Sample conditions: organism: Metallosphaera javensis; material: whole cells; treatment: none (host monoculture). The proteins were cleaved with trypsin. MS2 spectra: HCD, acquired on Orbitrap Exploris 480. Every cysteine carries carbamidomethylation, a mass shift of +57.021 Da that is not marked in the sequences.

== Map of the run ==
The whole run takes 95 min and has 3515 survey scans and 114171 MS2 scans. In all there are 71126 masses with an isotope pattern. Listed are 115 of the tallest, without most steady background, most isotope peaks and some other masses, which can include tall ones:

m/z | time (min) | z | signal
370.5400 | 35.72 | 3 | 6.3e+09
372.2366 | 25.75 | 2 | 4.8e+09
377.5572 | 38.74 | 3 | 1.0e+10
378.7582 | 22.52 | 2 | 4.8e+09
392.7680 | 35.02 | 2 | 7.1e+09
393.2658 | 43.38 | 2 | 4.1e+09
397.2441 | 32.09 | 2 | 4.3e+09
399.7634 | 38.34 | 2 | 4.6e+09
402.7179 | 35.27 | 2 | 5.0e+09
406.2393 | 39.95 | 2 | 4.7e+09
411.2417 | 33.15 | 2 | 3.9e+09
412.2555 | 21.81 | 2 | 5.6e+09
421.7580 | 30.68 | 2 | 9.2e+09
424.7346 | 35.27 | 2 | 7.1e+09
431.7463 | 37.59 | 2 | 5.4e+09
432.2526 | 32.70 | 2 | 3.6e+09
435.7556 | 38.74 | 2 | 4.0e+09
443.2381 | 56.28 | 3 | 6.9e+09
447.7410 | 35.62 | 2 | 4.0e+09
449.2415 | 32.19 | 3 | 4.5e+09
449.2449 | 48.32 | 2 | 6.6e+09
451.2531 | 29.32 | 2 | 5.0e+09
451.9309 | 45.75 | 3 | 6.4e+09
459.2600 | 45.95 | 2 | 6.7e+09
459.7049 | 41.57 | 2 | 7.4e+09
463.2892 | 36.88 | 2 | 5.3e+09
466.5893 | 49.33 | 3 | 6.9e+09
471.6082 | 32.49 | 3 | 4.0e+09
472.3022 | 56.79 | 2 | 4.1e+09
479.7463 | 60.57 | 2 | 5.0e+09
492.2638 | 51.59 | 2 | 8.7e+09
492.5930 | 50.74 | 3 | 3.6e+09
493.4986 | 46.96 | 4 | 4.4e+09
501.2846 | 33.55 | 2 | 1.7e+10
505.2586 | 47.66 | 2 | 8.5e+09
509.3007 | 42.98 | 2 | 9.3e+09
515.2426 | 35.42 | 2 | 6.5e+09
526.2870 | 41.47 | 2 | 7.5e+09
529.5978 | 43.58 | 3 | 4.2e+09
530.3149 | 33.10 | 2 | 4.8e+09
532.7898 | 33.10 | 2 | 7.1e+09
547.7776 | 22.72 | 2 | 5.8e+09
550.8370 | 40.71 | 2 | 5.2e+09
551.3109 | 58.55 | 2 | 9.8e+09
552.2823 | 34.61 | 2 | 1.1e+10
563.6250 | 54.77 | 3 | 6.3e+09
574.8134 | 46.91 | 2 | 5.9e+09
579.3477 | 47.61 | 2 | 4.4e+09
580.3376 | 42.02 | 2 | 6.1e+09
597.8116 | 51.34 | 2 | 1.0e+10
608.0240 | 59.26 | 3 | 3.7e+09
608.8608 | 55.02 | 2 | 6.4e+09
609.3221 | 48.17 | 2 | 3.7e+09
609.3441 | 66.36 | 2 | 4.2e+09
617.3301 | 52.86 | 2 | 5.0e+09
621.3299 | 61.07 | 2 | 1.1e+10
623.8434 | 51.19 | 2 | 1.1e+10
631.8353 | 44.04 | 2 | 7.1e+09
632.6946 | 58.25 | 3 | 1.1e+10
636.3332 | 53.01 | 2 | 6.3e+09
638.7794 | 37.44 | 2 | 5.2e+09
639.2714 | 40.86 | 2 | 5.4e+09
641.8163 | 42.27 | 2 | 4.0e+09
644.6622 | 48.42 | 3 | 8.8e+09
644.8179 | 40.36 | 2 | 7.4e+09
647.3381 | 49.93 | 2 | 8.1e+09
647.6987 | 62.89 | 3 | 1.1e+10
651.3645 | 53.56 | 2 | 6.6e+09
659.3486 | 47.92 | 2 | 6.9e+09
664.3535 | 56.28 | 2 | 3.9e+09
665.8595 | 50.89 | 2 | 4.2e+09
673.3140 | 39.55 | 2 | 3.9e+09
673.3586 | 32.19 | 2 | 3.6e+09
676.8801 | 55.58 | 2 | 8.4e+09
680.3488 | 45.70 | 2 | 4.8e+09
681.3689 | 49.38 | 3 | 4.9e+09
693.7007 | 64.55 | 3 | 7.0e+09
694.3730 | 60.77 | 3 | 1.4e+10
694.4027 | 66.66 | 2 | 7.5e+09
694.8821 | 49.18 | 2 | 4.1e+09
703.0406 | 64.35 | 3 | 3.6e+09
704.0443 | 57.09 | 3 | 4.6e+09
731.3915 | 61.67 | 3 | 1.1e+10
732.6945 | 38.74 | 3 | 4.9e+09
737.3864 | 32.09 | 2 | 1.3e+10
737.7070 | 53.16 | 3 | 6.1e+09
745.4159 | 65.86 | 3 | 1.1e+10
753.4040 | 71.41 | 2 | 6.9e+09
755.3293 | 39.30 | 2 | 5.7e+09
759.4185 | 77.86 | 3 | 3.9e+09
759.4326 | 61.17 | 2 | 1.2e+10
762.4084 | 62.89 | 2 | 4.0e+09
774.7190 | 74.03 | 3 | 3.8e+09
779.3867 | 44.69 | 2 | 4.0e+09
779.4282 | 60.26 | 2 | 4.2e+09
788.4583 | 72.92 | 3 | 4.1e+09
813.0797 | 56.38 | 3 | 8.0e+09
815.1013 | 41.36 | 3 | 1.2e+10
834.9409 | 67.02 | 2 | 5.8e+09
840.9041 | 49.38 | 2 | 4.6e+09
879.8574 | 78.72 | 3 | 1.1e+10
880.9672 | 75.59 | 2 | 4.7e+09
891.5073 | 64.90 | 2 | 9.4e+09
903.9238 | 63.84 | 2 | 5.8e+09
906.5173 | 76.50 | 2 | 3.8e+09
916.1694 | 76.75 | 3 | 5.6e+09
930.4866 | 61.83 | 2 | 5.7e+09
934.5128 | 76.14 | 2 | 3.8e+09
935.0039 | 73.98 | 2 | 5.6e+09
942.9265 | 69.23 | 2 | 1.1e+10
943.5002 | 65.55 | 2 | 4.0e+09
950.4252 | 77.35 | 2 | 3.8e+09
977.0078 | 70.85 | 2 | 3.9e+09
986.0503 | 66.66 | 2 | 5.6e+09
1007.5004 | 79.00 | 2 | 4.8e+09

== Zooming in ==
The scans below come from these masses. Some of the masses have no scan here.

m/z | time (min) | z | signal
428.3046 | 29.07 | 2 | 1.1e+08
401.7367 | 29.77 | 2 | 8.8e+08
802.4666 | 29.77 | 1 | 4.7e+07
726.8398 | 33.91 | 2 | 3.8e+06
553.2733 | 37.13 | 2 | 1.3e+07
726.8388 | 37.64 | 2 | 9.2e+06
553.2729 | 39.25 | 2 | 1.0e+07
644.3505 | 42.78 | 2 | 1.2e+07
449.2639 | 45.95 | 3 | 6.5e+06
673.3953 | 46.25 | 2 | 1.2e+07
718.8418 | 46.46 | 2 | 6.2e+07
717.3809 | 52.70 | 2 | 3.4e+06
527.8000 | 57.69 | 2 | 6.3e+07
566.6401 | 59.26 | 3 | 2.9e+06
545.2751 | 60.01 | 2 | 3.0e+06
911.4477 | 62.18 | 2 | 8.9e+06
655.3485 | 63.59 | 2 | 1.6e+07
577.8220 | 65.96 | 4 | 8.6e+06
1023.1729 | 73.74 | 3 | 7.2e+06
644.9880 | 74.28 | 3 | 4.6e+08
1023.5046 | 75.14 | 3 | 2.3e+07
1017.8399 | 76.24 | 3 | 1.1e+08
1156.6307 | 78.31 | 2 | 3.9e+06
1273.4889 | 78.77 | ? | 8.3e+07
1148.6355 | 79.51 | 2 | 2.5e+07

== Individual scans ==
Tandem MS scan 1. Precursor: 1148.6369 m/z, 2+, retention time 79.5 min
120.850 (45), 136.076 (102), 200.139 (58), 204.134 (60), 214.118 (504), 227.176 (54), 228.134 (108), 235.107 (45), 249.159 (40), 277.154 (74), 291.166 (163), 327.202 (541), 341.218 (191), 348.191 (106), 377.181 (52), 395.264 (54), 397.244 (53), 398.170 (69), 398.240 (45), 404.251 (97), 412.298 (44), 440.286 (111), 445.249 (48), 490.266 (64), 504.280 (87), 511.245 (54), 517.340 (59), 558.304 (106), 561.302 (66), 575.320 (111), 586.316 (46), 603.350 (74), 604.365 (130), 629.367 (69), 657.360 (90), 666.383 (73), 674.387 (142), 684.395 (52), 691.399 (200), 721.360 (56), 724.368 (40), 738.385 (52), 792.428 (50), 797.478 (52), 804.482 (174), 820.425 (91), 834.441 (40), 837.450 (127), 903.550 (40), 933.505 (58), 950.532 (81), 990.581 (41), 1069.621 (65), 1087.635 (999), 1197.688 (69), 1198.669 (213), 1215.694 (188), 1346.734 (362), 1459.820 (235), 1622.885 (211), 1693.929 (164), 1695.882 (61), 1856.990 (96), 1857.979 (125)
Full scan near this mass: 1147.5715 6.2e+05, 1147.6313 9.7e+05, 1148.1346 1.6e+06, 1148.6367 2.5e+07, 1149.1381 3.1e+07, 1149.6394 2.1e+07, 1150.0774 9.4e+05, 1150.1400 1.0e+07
Annotated peaks:
204.134	y2
291.166	y3
404.251	y4
604.365	y6
691.399	y7
804.482	y8
903.550	y9
990.581	y10
1087.635	y11
1215.694	y12
1346.734	y13
1459.820	y14
1622.885	y15
1693.929	y16
1856.990	y17
214.118	b2
327.202	b3
440.286	b4
603.350	b5
674.387	b6
837.450	b7
950.532	b8
1069.621	y11-18
1197.688	y12-18
1198.669	y12-17
657.360	b6-17
820.425	b7-17
933.505	b8-17
200.139	internal-NL-28
227.176	internal-LL
228.134	internal-NL
235.107	internal-YA
249.159	internal-LY-28
277.154	internal-LY
341.218	internal-NLL
348.191	internal-LYA
397.244	internal-PSVL
398.170	internal-YAY
504.280	internal-NLLY
136.076	Y immonium
1857.979	y17 iso1
Candidates:
- VNLLYAYLMQPSVLSSLLSGK	0.99

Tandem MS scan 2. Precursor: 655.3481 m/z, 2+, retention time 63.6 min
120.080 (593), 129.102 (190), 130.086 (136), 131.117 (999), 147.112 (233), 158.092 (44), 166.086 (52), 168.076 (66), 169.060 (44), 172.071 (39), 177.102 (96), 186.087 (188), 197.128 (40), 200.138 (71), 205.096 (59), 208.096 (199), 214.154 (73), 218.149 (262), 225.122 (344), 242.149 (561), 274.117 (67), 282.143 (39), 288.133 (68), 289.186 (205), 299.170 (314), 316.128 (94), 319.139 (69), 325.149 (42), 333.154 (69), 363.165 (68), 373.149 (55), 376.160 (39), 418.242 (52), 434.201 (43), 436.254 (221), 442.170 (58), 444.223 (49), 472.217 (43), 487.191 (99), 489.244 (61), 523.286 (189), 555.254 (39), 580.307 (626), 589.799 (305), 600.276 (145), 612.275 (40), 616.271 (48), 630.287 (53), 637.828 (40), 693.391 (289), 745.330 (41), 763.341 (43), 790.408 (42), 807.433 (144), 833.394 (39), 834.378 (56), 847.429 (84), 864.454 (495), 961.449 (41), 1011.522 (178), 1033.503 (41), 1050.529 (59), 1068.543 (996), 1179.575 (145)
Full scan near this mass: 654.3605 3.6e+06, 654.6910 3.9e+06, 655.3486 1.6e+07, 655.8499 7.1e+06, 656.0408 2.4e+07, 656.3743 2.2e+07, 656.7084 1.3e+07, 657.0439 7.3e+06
Annotated peaks:
147.112	y1
218.149	y2
289.186	y3
436.254	y4
523.286	y5
580.307	y6
693.391	y7
807.433	y8
864.454	y9
1011.522	y10
1068.543	y11
242.149	b2
299.170	b3
129.102	y1-18
130.086	y1-17
200.138	y2-18
418.242	y4-18
790.408	y8-17
847.429	y9-17
1050.529	y11-18
1179.575	y12-17
589.799	y12-18^2+
225.122	b2-17
282.143	b3-17
600.276	b6-17
214.154	a2
158.092	internal-QG-28
172.071	internal-GN
177.102	internal-GF-28
186.087	internal-QG
205.096	internal-GF
319.139	internal-FGN
333.154	internal-QGF
363.165	internal-GSFA
376.160	internal-GFGN
120.080	F immonium
Candidates:
- IQGFGNLGSFAAK	0.99

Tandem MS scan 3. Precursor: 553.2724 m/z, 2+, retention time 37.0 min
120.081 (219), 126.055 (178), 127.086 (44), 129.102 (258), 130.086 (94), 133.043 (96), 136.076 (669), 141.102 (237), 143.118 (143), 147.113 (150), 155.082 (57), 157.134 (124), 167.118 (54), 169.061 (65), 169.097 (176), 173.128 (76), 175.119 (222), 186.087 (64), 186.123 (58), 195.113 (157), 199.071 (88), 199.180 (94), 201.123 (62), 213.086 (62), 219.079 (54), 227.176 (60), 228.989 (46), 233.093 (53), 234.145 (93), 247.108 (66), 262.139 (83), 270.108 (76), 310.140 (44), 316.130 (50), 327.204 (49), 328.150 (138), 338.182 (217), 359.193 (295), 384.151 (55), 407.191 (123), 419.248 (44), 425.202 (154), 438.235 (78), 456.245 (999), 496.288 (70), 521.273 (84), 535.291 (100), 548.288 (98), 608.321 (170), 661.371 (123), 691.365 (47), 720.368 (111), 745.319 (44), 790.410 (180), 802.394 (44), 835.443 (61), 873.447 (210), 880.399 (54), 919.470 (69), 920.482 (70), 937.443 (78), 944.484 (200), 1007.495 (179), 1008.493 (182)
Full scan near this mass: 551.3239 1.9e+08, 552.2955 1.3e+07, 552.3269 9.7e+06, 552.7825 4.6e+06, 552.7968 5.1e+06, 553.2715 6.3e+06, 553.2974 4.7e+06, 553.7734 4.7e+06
Annotated peaks:
175.119	y1
419.248	y3
548.288	y4
661.371	y5
790.410	y6
937.443	y7
1008.493	y8
169.097	b2
316.130	b3
873.447	y7-64
944.484	y8-64
141.102	a2
521.273	precursor-64^2+
Candidates:
- PAM(+15.99)EIELMR	0.99

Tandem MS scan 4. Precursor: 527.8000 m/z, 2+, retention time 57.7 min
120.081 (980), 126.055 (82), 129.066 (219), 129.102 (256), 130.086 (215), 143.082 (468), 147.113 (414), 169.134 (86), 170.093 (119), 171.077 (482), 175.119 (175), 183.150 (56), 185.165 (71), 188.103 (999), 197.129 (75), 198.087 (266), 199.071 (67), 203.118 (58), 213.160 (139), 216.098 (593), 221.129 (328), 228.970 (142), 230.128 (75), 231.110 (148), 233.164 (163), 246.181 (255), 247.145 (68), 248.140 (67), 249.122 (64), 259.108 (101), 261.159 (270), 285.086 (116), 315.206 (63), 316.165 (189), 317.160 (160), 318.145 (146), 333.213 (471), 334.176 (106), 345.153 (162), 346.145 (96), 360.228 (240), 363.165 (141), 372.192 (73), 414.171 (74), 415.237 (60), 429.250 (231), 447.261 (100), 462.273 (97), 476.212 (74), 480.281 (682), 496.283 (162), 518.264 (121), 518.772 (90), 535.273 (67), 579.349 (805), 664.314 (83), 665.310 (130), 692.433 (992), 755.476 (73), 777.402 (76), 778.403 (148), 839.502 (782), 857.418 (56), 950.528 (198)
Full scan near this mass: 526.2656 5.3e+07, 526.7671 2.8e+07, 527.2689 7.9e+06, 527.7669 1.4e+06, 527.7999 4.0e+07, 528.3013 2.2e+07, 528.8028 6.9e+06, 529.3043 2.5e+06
Annotated peaks:
147.113	y1
246.181	y2
333.213	y3
480.281	y4
579.349	y5
692.433	y6
839.502	y7
216.098	b2
363.165	b3
129.102	y1-18
130.086	y1-17
315.206	y3-18
462.273	y4-18
198.087	b2-18
199.071	b2-17
345.153	b3-18
188.103	a2
185.165	internal-LV-28
213.160	internal-LV
221.129	internal-TF-28
231.110	internal-TF-18
233.164	internal-FL-28
247.145	internal-VF
249.122	internal-TF
261.159	internal-FL
316.165	internal-VFS-18
334.176	internal-VFS
360.228	internal-FLV
447.261	internal-LVFS
120.081	F immonium
Candidates:
- NTFLVFSVK	0.99

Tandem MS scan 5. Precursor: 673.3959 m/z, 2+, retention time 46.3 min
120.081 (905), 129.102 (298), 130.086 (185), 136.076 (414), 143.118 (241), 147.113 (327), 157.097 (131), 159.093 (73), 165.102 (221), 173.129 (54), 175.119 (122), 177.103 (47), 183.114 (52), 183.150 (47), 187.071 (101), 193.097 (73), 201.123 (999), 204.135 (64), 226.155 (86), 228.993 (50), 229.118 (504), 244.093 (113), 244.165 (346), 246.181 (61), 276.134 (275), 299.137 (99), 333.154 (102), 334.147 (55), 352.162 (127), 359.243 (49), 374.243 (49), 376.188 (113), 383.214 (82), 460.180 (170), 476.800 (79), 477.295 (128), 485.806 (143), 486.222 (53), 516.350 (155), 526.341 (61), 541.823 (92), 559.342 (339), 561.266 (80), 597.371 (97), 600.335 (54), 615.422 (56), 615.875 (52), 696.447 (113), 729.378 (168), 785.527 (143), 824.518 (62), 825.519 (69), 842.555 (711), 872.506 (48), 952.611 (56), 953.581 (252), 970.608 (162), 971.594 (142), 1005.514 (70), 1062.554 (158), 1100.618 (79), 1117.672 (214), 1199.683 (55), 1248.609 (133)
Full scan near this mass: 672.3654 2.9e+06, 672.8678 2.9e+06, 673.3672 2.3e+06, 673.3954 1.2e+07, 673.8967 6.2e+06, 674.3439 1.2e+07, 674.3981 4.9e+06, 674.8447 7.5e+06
Annotated peaks:
147.113	y1
246.181	y2
374.243	y3
516.350	y4
615.422	y5
785.527	y7
842.555	y8
970.608	y9
485.806	y9^2+
1117.672	y10
559.342	y10^2+
615.875	y11^2+
229.118	b2
376.188	b3
561.266	b5
1100.618	b10
1199.683	b11
600.335	b11^2+
129.102	y1-18
130.086	y1-17
825.519	y8-17
953.581	y9-17
477.295	y9-17^2+
201.123	a2
157.097	internal-GV
276.134	internal-FQ
333.154	internal-FQG
120.081	F immonium
Candidates:
- DIFQGLGVK(+14.02)QVK	0.90

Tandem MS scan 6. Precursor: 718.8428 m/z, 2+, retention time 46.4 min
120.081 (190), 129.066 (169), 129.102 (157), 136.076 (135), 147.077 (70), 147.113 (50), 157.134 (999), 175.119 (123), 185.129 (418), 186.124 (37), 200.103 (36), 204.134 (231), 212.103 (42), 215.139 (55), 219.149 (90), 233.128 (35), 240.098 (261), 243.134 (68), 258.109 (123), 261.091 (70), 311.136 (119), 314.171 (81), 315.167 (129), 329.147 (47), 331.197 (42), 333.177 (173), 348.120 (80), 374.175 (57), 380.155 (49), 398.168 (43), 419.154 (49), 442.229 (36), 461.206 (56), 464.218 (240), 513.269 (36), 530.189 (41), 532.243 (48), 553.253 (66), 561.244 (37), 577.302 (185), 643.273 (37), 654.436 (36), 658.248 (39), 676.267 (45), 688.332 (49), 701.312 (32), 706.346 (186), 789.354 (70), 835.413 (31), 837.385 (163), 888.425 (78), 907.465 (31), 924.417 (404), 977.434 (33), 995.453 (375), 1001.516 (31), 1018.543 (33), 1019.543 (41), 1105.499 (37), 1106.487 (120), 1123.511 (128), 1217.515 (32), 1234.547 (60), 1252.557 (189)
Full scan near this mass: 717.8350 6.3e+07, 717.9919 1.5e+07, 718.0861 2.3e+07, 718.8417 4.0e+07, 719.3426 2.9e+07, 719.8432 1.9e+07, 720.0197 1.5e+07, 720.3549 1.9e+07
Annotated peaks:
147.113	y1
204.134	y2
333.177	y3
464.218	y4
577.302	y5
706.346	y6
837.385	y7
924.417	y8
995.453	y9
1123.511	y10
1252.557	y11
185.129	b2
314.171	b3
442.229	b4
513.269	b5
129.102	y1-18
186.124	y2-18
315.167	y3-18
688.332	y6-18
1105.499	y10-18
1106.487	y10-17
553.253	y10-18^2+
1234.547	y11-18
157.134	a2
200.103	internal-QA
215.139	internal-IE-28
240.098	internal-EQ-18
243.134	internal-IE
258.109	internal-EQ
261.091	internal-ME
311.136	internal-EQA-18
329.147	internal-EQA
348.120	internal-SME
374.175	internal-MEL
461.206	internal-SMEL
Candidates:
- AIEQASMELMEGK	0.99

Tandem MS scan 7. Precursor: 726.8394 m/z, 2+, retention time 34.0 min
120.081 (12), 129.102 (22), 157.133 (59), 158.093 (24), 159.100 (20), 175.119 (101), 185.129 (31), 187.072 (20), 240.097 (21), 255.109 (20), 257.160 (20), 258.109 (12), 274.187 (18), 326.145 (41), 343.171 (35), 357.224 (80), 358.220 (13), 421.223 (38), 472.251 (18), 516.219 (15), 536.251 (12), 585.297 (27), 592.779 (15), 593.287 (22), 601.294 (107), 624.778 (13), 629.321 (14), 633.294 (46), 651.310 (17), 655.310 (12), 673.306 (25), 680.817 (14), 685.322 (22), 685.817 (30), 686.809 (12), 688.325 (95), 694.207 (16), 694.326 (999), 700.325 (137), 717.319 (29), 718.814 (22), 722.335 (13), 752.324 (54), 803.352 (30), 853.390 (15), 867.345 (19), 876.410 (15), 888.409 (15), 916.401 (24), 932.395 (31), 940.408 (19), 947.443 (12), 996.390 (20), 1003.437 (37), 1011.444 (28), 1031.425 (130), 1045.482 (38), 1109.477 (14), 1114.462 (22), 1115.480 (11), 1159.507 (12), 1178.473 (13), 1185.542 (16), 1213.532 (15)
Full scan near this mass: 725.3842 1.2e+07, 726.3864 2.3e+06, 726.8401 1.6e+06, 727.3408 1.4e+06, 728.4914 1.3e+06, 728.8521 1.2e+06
Against scan 6, this peptide measures about 15.99 Da heavier. Recurring here: scan 6's b2. Moved by the same mass: scan 6's y5 to 593.287, y6 to 722.335, y7 to 853.390, y8 to 940.408, y9 to 1011.444.
Annotated peaks:
593.287	y5
722.335	y6
853.390	y7
940.408	y8
1011.444	y9
185.129	b2
129.102	y1-18
876.410	y8-64
947.443	y9-64
1185.542	b11-64
157.133	a2
Candidates:
- AIEQASMELM(+15.99)EGK	0.90

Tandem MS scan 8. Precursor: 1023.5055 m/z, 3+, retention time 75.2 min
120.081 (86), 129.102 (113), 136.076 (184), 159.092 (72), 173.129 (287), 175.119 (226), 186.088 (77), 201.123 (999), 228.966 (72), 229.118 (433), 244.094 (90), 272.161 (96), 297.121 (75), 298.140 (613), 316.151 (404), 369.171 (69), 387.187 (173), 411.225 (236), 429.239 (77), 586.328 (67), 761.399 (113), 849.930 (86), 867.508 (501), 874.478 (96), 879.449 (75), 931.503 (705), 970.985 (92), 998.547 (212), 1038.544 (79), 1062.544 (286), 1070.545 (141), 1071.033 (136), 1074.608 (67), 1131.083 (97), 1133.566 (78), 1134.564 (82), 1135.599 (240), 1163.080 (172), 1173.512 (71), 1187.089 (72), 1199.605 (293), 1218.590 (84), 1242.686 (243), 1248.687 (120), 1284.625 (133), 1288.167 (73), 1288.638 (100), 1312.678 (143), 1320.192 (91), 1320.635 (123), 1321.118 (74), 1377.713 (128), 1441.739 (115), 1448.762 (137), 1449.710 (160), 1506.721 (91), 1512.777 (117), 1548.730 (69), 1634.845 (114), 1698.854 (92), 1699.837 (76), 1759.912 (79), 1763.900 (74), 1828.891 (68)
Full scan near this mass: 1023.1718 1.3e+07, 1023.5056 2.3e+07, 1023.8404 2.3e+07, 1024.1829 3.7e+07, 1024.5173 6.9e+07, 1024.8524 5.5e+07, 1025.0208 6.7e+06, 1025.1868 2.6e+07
Annotated peaks:
175.119	y1
931.503	y8
1062.544	y9
1199.605	y10
1312.678	y11
1441.739	y12
1512.777	y13
1698.854	y14
849.930	y14^2+
970.985	y16^2+
1070.545	y18^2+
1134.564	y19^2+
1163.080	y20^2+
1284.625	y22^2+
229.118	b2
316.151	b3
429.239	b4
586.328	y5-64
867.508	y8-64
998.547	y9-64
1135.599	y10-64
1248.687	y11-64
1448.762	y13-64
1634.845	y14-64
1763.900	y15-64
1038.544	y18-64^2+
1131.083	y20-64^2+
1218.590	y21-17^2+
298.140	b3-18
411.225	b4-18
201.123	a2
186.088	internal-QG
244.094	internal-DQ
272.161	internal-SLA
387.187	internal-SLAD
159.092	W immonium
Candidates:
- DISLADQGQAQLEWAELHMPALM(+15.99)SIQR with an M+1 precursor	0.95

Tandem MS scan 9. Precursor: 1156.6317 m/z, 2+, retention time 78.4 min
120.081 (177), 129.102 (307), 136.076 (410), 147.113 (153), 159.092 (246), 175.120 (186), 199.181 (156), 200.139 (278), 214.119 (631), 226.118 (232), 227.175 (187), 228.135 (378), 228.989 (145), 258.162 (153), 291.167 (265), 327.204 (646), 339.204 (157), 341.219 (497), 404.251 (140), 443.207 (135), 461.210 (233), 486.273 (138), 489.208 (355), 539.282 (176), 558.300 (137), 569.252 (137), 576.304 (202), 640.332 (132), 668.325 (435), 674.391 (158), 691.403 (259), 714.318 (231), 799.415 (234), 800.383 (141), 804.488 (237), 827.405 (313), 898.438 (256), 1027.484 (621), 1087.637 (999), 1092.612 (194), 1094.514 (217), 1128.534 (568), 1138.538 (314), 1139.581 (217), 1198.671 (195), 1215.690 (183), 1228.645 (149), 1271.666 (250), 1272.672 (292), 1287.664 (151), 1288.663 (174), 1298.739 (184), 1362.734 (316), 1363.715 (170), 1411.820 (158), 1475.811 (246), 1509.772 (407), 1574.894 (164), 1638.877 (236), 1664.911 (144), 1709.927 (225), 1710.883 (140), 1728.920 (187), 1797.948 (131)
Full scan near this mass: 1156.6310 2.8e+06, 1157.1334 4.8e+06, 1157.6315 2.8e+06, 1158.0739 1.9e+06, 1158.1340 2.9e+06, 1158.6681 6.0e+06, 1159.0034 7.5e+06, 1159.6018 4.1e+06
Against scan 1, the neutral mass is about 15.99 Da heavier. Shared peaks include that scan's b3, b6, y3, y4, y7, y8, y11 and y12. Moved by the same mass: that scan's y13 to 1362.734, y14 to 1475.811, y15 to 1638.877, y16 to 1709.927.
Annotated peaks:
147.113	y1
291.167	y3
404.251	y4
691.403	y7
804.488	y8
1087.637	y11
1215.690	y12
1362.734	y13
1475.811	y14
1638.877	y15
1709.927	y16
214.119	b2
327.204	b3
674.391	b6
129.102	y1-18
1198.671	y12-17
1298.739	y13-64
1411.820	y14-64
341.219	internal-NLL
136.076	Y immonium
Candidates:
- VNLLYAYLM(+15.99)QPSVLSSLLSGK	0.99

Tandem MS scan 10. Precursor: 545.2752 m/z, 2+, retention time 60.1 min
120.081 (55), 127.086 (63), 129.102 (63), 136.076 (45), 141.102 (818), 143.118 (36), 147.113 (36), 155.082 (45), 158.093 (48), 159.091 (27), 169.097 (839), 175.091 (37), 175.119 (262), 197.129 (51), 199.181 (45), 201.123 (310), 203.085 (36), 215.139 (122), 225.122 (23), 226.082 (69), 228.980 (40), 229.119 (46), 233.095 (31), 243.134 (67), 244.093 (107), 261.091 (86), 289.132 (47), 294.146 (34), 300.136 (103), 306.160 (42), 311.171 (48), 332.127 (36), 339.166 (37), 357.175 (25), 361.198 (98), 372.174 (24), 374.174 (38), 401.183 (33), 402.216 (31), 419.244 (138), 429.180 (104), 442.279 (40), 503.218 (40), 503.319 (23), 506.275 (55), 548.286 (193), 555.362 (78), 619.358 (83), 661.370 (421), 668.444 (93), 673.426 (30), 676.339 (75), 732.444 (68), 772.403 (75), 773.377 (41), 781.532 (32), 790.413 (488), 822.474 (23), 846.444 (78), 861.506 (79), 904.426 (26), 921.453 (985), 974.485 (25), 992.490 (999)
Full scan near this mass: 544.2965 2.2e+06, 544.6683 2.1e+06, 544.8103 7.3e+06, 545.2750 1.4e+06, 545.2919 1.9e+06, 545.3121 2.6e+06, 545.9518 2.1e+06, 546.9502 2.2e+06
Compared with scan 3, the neutral mass is about 15.99 Da lighter. Shared peaks include that scan's b2, y1, y3, y4, y5 and y6. Shifted by that mass: that scan's b3 to 300.136, y7 to 921.453, y8 to 992.490.
Annotated peaks:
175.119	y1
306.160	y2
419.244	y3
548.286	y4
661.370	y5
790.413	y6
921.453	y7
992.490	y8
169.097	b2
300.136	b3
429.180	b4
158.093	y1-17
289.132	y2-17
402.216	y3-17
772.403	y6-18
904.426	y7-17
974.485	y8-18
141.102	a2
401.183	a4
175.091	internal-AM-28
203.085	internal-AM
215.139	internal-EI-28
225.122	internal-EI-18
233.095	internal-ME-28
243.134	internal-EI
261.091	internal-ME
332.127	internal-AME
372.174	internal-EIE
374.174	internal-MEI
503.218	internal-MEIE
Candidates:
- PAMEIELMR	0.99

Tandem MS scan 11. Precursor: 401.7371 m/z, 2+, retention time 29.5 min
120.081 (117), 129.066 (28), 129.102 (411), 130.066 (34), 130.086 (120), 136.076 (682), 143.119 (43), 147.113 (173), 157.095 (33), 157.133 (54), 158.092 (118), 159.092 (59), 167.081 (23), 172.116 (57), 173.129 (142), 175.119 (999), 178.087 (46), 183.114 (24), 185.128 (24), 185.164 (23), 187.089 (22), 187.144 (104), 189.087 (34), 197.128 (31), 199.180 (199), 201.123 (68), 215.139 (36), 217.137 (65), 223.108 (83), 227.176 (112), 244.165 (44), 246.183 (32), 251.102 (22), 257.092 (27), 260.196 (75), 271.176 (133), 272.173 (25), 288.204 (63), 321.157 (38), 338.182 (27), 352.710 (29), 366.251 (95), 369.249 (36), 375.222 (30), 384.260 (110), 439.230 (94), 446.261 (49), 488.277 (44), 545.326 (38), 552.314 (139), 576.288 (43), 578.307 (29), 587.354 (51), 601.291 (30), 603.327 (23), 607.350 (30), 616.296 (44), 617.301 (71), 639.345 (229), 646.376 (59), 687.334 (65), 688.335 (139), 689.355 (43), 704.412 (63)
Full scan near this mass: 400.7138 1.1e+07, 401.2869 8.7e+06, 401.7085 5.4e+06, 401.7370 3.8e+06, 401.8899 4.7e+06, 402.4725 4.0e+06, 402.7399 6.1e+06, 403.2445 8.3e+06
Annotated peaks:
147.113	y1
260.196	y2
375.222	y3
446.261	y4
545.326	y5
646.376	y6
157.095	b2
130.086	y1-17
129.102	a2
Candidates:
- GVTVADLK	0.90

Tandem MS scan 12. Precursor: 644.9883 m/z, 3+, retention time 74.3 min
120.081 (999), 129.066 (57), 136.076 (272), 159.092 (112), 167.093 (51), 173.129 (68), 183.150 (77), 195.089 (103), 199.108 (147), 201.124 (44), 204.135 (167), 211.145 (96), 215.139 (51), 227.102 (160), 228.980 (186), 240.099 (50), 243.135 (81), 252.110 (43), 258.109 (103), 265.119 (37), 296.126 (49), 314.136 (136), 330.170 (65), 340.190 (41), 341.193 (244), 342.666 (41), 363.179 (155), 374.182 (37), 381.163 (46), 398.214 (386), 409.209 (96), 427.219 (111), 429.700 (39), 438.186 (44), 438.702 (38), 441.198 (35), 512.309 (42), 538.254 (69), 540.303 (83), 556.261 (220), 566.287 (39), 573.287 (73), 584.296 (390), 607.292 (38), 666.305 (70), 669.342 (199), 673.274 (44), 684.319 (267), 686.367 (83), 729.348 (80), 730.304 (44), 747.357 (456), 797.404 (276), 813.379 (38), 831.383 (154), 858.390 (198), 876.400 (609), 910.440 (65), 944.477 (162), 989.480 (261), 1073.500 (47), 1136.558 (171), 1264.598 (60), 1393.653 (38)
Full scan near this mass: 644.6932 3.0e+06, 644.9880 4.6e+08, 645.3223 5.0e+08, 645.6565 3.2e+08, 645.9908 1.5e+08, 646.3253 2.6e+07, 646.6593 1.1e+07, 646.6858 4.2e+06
Annotated peaks:
204.135	y2
341.193	y3
398.214	y4
584.296	y5
747.357	y6
374.182	y6^2+
876.400	y7
438.702	y7^2+
989.480	y8
1136.558	y9
1264.598	y10
1393.653	y11
910.440	y15^2+
607.292	y15^3+
211.145	b2
340.190	b3
427.219	b4
540.303	b5
669.342	b6
797.404	b7
944.477	b8
858.390	y7-18
429.700	y7-18^2+
409.209	b4-18
183.150	a2
512.309	a5
167.093	internal-GH-28
173.129	internal-SL-28
195.089	internal-GH
199.108	internal-PE-28
201.124	internal-SL
215.139	internal-LE-28
227.102	internal-PE
240.099	internal-EQ-18
243.135	internal-LE
252.110	internal-GHG
258.109	internal-EQ
296.126	internal-PES-18
314.136	internal-PES
438.186	internal-WGHG
556.261	internal-PESLE
684.319	internal-PESLEQ
120.081	F immonium
136.076	Y immonium
159.092	W immonium
Candidates:
- IPESLEQFLEYWGHGK	0.99

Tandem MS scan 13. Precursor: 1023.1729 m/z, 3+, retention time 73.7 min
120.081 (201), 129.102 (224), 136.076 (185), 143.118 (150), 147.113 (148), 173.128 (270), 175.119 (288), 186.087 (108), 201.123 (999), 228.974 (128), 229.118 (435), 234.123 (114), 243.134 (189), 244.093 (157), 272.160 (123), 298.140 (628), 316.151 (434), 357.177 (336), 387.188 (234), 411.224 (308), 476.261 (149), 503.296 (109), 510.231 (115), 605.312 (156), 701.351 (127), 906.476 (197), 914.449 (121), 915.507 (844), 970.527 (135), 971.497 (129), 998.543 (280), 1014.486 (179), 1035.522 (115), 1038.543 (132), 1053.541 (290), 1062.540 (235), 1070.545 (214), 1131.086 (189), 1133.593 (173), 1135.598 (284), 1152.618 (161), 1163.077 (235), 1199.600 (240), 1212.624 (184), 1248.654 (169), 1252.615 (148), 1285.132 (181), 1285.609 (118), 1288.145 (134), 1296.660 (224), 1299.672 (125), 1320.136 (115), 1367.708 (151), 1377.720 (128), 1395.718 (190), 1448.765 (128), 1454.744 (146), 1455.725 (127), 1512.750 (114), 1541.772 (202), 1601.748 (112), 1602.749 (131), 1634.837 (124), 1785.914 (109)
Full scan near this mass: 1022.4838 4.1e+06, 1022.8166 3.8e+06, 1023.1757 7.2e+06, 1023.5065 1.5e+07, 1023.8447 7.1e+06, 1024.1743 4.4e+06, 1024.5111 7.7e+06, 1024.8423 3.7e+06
Annotated peaks:
175.119	y1
503.296	y4
915.507	y8
1062.540	y9
1199.600	y10
1512.750	y13
914.449	y15^2+
1070.545	y18^2+
1163.077	y20^2+
1320.136	y23^2+
229.118	b2
316.151	b3
998.543	y9-64
1135.598	y10-64
1448.765	y13-64
1634.837	y14-64
1038.543	y18-64^2+
1288.145	y23-64^2+
298.140	b3-18
411.224	b4-18
201.123	a2
272.160	internal-SLA
387.188	internal-SLAD
Candidates:
- DISLADQGQAQLEWAELHM(+15.99)PALMSIQR	0.90

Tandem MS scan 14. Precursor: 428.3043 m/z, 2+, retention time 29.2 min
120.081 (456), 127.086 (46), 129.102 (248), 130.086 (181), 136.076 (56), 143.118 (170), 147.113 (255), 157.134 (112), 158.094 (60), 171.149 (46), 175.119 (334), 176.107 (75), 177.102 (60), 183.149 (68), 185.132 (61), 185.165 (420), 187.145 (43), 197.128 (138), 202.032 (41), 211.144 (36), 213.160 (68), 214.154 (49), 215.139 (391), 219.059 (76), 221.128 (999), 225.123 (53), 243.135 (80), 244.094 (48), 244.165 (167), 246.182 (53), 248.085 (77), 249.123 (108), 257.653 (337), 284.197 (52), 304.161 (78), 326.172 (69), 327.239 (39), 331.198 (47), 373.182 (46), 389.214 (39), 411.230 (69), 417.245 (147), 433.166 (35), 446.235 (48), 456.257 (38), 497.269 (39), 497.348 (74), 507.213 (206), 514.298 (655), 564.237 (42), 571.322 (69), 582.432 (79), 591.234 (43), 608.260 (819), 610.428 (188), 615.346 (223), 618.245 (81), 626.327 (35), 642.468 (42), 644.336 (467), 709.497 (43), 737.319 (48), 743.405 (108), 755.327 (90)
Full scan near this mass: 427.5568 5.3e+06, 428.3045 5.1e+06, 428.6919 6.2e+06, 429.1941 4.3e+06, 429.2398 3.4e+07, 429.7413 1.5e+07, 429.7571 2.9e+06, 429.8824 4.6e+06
Annotated peaks:
147.113	y1
246.182	y2
214.154	b2
327.239	b3
497.348	b5
610.428	b6
709.497	b7
129.102	y1-18
130.086	y1-17
197.128	b2-17
582.432	a6
Candidates:
- AK(+14.02)ILGLVK	0.40

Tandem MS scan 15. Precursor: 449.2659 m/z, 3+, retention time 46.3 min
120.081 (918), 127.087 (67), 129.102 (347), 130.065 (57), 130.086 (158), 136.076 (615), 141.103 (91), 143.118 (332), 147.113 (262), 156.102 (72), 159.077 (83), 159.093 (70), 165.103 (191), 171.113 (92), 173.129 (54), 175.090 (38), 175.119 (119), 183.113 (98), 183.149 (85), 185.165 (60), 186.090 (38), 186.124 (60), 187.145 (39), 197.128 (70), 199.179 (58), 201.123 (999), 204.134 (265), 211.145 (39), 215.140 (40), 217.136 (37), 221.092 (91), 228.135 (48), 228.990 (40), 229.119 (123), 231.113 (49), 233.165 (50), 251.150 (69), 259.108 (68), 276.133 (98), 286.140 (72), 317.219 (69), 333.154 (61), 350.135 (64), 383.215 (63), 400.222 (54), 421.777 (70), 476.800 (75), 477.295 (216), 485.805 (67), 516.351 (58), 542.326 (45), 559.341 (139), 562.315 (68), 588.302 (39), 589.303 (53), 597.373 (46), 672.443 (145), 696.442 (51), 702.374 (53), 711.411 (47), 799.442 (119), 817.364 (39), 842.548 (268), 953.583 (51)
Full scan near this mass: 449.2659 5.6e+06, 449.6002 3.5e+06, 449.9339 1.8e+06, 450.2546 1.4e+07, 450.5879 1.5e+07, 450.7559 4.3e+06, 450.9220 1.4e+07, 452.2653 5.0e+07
Same neutral mass as scan 5, at another charge and at about the same time. Recurring here: that scan's b2, y1, y4, y8, y9^2+ and y10^2+.
Annotated peaks:
147.113	y1
516.351	y4
672.443	y6
842.548	y8
421.777	y8^2+
485.805	y9^2+
559.341	y10^2+
229.119	b2
129.102	y1-18
130.086	y1-17
953.583	y9-17
477.295	y9-17^2+
201.123	a2
143.118	internal-GL-28
171.113	internal-GL
228.135	internal-QV
276.133	internal-FQ
333.154	internal-FQG
120.081	F immonium
Candidates:
- DIFQGLGVK(+14.02)QVK	0.85

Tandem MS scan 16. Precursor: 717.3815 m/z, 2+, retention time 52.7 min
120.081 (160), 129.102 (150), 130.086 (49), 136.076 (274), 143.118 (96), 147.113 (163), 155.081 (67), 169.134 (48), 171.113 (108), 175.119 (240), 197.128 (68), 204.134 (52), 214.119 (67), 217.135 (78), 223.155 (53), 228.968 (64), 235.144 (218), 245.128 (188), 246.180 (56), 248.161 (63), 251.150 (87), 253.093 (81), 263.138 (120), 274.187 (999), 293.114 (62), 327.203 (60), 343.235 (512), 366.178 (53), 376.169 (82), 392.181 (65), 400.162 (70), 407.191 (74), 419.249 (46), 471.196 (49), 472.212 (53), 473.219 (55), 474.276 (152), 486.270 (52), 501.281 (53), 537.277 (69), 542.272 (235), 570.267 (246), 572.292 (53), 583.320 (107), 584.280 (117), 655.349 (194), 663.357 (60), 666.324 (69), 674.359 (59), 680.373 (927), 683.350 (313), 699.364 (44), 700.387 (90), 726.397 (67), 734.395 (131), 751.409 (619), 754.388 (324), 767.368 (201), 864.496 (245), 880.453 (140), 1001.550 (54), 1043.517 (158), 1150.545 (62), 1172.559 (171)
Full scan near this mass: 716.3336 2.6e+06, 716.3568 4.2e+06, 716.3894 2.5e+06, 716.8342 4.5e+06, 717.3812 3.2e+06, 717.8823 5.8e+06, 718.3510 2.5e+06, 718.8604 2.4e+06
Annotated peaks:
175.119	y1
274.187	y2
486.270	y4
583.320	y5
680.373	y6
751.409	y7
864.496	y8
1001.550	y9
501.281	y9^2+
171.113	b2
570.267	b5
683.350	b6
754.388	b7
143.118	a2
542.272	a5
726.397	a7
223.155	internal-HL-28
251.150	internal-HL
253.093	internal-DH
366.178	internal-DHL
400.162	internal-FDH
407.191	internal-PPPD
471.196	internal-AFDH
120.081	F immonium
Candidates:
- VAFDHLAPPPDVR	0.99

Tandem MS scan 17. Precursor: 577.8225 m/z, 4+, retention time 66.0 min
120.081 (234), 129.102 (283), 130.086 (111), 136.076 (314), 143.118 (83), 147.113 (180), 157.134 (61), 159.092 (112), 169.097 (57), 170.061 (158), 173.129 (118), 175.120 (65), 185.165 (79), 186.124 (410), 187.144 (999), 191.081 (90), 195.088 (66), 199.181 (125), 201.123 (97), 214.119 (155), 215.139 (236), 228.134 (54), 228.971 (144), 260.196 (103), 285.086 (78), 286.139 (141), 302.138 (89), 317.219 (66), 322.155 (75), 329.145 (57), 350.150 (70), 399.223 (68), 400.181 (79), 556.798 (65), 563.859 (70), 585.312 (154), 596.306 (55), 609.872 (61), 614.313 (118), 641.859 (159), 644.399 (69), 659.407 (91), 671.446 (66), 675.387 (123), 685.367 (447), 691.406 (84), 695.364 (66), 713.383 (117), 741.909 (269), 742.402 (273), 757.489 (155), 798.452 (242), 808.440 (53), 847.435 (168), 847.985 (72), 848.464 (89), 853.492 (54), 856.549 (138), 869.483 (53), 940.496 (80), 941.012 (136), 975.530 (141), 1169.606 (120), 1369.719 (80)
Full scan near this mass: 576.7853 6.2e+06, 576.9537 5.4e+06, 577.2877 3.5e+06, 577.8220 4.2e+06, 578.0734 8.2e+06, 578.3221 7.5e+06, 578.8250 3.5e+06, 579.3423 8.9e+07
Annotated peaks:
147.113	y1
260.196	y2
675.387	y6
847.435	y8
975.530	y9
556.798	y10^2+
1169.606	y11
585.312	y11^2+
1369.719	y13
685.367	y13^2+
741.909	y14^2+
798.452	y15^2+
847.985	y16^2+
941.012	y18^2+
215.139	b2
614.313	b6
713.383	b7
129.102	y1-18
130.086	y1-17
596.306	b6-18
187.144	a2
173.129	internal-IS-28
186.124	internal-KG
195.088	internal-GH
201.123	internal-IS
214.119	internal-NV
228.134	internal-LN
286.139	internal-VDA
329.145	internal-NVD
399.223	internal-DAVI
400.181	internal-NVDA
Candidates:
- TLNVDAVIISIGHKGDLGNMLK	0.99

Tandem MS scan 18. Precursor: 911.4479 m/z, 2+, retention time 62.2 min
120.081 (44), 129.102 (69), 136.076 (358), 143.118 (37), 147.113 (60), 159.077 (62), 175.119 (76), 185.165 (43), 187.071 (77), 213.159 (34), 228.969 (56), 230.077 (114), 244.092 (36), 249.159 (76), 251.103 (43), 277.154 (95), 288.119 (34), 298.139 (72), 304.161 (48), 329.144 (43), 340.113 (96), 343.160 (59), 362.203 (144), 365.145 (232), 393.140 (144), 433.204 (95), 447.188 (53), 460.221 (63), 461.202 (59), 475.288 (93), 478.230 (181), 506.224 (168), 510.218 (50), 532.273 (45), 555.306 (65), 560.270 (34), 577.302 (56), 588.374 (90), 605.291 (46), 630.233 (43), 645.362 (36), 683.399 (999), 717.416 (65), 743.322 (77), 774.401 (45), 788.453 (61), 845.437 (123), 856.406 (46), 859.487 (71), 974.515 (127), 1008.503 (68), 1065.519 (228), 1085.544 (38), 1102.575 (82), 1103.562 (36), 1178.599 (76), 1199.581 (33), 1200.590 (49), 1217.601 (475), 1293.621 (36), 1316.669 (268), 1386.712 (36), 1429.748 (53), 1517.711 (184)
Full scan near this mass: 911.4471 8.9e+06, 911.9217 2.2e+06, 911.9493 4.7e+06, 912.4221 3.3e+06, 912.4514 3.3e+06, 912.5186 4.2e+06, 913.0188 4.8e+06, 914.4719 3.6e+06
Annotated peaks: none made
Candidates: no peptide assigned

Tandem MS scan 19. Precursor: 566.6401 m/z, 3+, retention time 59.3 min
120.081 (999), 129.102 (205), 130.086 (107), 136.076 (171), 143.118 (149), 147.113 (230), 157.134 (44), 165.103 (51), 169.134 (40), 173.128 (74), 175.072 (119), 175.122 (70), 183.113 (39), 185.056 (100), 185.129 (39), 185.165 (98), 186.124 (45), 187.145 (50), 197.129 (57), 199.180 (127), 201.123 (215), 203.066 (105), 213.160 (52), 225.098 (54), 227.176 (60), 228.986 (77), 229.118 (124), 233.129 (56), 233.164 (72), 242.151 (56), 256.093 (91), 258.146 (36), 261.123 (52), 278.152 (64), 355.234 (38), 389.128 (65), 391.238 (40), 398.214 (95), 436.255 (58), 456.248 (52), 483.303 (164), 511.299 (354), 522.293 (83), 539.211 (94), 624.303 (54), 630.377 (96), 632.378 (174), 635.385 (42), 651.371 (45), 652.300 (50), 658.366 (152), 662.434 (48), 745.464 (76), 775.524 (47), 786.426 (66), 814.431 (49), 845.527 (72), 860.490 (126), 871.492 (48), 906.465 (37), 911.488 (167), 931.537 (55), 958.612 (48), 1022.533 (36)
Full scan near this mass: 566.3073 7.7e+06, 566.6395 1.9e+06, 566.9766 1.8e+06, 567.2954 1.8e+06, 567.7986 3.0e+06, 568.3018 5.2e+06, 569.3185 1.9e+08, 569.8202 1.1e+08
Annotated peaks:
147.113	y1
187.145	y3^2+
651.371	y5
814.431	y6
911.488	y7
456.248	y7^2+
398.214	b4
511.299	b5
658.366	b6
786.426	b7
129.102	y1-18
130.086	y1-17
483.303	a5
539.211	internal-PYYD
652.300	internal-PYYDL
120.081	F immonium
136.076	Y immonium
Candidates:
- RGPSIFQPYYDLLK with an M+1 precursor	0.99

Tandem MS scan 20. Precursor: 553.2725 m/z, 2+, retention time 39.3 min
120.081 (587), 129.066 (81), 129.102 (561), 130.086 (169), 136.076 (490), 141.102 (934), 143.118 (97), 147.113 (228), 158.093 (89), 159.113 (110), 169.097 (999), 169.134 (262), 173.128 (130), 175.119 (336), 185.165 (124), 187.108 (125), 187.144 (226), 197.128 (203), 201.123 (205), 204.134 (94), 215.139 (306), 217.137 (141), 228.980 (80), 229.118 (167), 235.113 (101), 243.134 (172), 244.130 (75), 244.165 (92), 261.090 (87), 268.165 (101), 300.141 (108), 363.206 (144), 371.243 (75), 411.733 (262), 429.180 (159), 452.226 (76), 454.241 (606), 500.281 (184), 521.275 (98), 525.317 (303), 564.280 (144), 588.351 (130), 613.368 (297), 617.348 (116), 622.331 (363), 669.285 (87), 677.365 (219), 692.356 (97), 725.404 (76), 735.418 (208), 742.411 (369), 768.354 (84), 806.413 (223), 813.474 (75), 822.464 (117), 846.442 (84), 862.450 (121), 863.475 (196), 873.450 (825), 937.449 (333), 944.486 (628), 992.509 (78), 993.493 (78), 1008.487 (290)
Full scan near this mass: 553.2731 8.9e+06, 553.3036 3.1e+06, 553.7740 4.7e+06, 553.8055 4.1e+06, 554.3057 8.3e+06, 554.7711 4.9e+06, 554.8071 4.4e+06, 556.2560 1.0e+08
Same precursor as scan 3, but 2 min later. A modification may sit on another residue here, which would move the fragments between the two sites. The peaks in common include that scan's b2, y1, y7 and y8.
Annotated peaks:
175.119	y1
564.280	y4
677.365	y5
806.413	y6
937.449	y7
1008.487	y8
169.097	b2
300.141	b3
429.180	b4
158.093	y1-17
371.243	y3-64
500.281	y4-64
613.368	y5-64
742.411	y6-64
873.450	y7-64
944.486	y8-64
141.102	a2
521.275	precursor-64^2+
Candidates:
- PAMEIELM(+15.99)R	0.99

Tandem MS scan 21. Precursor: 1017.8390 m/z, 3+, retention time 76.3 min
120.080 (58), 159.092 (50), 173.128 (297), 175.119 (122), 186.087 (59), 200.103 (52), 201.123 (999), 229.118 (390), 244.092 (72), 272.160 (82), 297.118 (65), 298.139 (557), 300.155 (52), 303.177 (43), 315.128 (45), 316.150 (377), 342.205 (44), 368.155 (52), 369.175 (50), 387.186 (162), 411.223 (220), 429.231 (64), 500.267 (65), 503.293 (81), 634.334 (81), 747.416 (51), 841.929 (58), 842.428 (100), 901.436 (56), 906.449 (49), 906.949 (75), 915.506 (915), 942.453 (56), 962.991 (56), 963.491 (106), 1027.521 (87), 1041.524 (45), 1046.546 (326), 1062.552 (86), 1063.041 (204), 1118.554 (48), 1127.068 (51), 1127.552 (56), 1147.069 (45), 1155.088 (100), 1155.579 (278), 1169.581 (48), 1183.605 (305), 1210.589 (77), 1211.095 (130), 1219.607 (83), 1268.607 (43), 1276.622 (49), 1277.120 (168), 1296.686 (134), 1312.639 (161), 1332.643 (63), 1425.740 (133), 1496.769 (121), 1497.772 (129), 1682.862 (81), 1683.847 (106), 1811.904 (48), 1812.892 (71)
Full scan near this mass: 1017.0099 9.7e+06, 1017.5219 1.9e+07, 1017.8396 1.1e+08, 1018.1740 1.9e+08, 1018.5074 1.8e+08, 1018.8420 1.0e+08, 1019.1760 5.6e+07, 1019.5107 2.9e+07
Relative to scan 13, this peptide measures about 16.00 Da lighter. The peaks in common include scan 13's b2, b3, y1, y4 and y8. Moved by the same mass, divided by the ion's charge: scan 13's y9 to 1046.546, y10 to 1183.605, y13 to 1496.769, y15^2+ to 906.449, y20^2+ to 1155.088.
Annotated peaks:
175.119	y1
303.177	y2
503.293	y4
634.334	y5
747.416	y6
915.506	y8
1046.546	y9
1183.605	y10
1296.686	y11
1425.740	y12
1496.769	y13
1682.862	y14
841.929	y14^2+
1811.904	y15
906.449	y15^2+
962.991	y16^2+
1155.088	y20^2+
1276.622	y22^2+
229.118	b2
316.150	b3
429.231	b4
500.267	b5
1210.589	y21-17^2+
298.139	b3-18
411.223	b4-18
201.123	a2
186.087	internal-QG
200.103	internal-QA
244.092	internal-DQ
272.160	internal-SLA
300.155	internal-LAD
315.128	internal-ADQ
387.186	internal-SLAD
159.092	W immonium
842.428	y14^2+ iso1
906.949	y15^2+ iso1
963.491	y16^2+ iso1
1211.095	y21-17^2+ iso1
1497.772	y13 iso1
1812.892	y15 iso1
Candidates:
- DISLADQGQAQLEWAELHMPALMSIQR	0.99

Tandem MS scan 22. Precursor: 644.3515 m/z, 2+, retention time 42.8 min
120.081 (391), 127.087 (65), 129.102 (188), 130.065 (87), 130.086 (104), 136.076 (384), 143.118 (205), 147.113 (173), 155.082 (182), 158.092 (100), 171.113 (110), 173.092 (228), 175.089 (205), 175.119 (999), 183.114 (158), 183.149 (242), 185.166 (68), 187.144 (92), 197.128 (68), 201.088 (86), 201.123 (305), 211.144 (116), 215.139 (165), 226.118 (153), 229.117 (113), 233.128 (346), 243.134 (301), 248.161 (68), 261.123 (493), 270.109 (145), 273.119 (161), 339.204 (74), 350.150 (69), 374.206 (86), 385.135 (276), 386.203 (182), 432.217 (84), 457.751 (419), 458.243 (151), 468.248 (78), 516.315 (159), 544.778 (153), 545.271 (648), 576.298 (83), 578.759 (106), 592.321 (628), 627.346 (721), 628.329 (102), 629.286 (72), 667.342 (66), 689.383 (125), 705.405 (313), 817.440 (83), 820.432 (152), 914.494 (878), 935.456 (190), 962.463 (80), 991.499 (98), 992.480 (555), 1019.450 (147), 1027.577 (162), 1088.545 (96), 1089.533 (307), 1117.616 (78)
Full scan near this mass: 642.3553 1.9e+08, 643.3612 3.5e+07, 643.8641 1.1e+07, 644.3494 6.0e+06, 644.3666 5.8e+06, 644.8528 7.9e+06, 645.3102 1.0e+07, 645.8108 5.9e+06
Annotated peaks:
147.113	y1
248.161	y2
576.298	y5
689.383	y6
817.440	y7
914.494	y8
457.751	y8^2+
1027.577	y9
261.123	b2
374.206	b3
129.102	y1-18
130.086	y1-17
233.128	a2
339.204	internal-LPQ
468.248	internal-PQIE
667.342	internal-PQIEQA
136.076	Y immonium
Candidates:
- YPLPQIEQATK	0.99
Probable co-eluting peptide: AEPGDNIGFNVR (2+), giving y1 175.119, b2 201.088, y5 592.321, y6 705.405, y9 991.499, y10 1088.545

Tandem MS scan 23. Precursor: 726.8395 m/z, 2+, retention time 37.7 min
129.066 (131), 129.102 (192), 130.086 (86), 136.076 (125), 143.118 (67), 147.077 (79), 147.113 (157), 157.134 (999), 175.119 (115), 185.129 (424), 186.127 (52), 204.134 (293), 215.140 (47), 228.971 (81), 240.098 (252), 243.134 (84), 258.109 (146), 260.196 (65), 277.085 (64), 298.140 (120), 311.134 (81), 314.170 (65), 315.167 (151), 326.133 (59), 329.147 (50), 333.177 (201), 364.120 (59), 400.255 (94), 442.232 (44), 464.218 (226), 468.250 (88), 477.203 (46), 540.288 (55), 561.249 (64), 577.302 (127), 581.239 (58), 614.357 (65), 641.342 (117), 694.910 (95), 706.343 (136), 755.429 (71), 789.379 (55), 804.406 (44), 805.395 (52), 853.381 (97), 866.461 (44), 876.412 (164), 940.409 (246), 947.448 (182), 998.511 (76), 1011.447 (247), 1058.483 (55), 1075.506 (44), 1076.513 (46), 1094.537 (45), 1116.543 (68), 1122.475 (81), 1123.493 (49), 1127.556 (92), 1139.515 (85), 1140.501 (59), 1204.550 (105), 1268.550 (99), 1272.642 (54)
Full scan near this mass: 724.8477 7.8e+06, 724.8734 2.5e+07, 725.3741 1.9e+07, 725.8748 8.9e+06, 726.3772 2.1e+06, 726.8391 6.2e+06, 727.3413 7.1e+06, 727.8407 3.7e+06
The same precursor as scan 7, but 4 min later. A modification may sit on another residue here, which would move the fragments between the two sites. The peaks in common include that scan's b2, y7, y8 and y9.
Annotated peaks:
147.113	y1
204.134	y2
333.177	y3
464.218	y4
577.302	y5
706.343	y6
853.381	y7
940.409	y8
1011.447	y9
1139.515	y10
1268.550	y11
185.129	b2
314.170	b3
442.232	b4
129.102	y1-18
130.086	y1-17
315.167	y3-18
789.379	y7-64
876.412	y8-64
947.448	y9-64
1075.506	y10-64
1122.475	y10-17
561.249	y10-18^2+
1204.550	y11-64
157.134	a2
215.140	internal-IE-28
240.098	internal-EQ-18
243.134	internal-IE
258.109	internal-EQ
277.085	internal-M(+15.99)E
311.134	internal-EQA-18
329.147	internal-EQA
364.120	internal-SM(+15.99)E
477.203	internal-SM(+15.99)EL
1076.513	y10-64 iso1
Candidates:
- AIEQASM(+15.99)ELMEGK	0.99

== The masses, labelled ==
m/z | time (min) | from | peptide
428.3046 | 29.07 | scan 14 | AK(+14.02)ILGLVK (only a guess)
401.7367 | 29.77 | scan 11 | GVTVADLK
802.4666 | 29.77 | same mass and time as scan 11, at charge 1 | GVTVADLK
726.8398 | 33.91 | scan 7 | AIEQASMELM(+15.99)EGK
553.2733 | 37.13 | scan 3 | PAM(+15.99)EIELMR
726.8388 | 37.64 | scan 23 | AIEQASM(+15.99)ELMEGK
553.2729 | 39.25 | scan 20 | PAMEIELM(+15.99)R
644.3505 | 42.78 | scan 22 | YPLPQIEQATK
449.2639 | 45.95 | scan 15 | DIFQGLGVK(+14.02)QVK
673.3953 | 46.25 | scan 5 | DIFQGLGVK(+14.02)QVK
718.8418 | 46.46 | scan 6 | AIEQASMELMEGK
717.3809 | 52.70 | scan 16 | VAFDHLAPPPDVR
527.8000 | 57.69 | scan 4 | NTFLVFSVK
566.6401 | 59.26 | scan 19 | RGPSIFQPYYDLLK with an M+1 precursor
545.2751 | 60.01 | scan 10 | PAMEIELMR
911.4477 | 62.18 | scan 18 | not assigned
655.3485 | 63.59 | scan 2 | IQGFGNLGSFAAK
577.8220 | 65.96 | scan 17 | TLNVDAVIISIGHKGDLGNMLK
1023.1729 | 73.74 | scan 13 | DISLADQGQAQLEWAELHM(+15.99)PALMSIQR
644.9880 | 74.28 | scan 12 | IPESLEQFLEYWGHGK
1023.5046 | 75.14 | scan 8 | DISLADQGQAQLEWAELHMPALM(+15.99)SIQR with an M+1 precursor
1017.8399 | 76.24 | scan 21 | DISLADQGQAQLEWAELHMPALMSIQR
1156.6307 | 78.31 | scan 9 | VNLLYAYLM(+15.99)QPSVLSSLLSGK
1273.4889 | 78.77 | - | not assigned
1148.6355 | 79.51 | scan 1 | VNLLYAYLMQPSVLSSLLSGK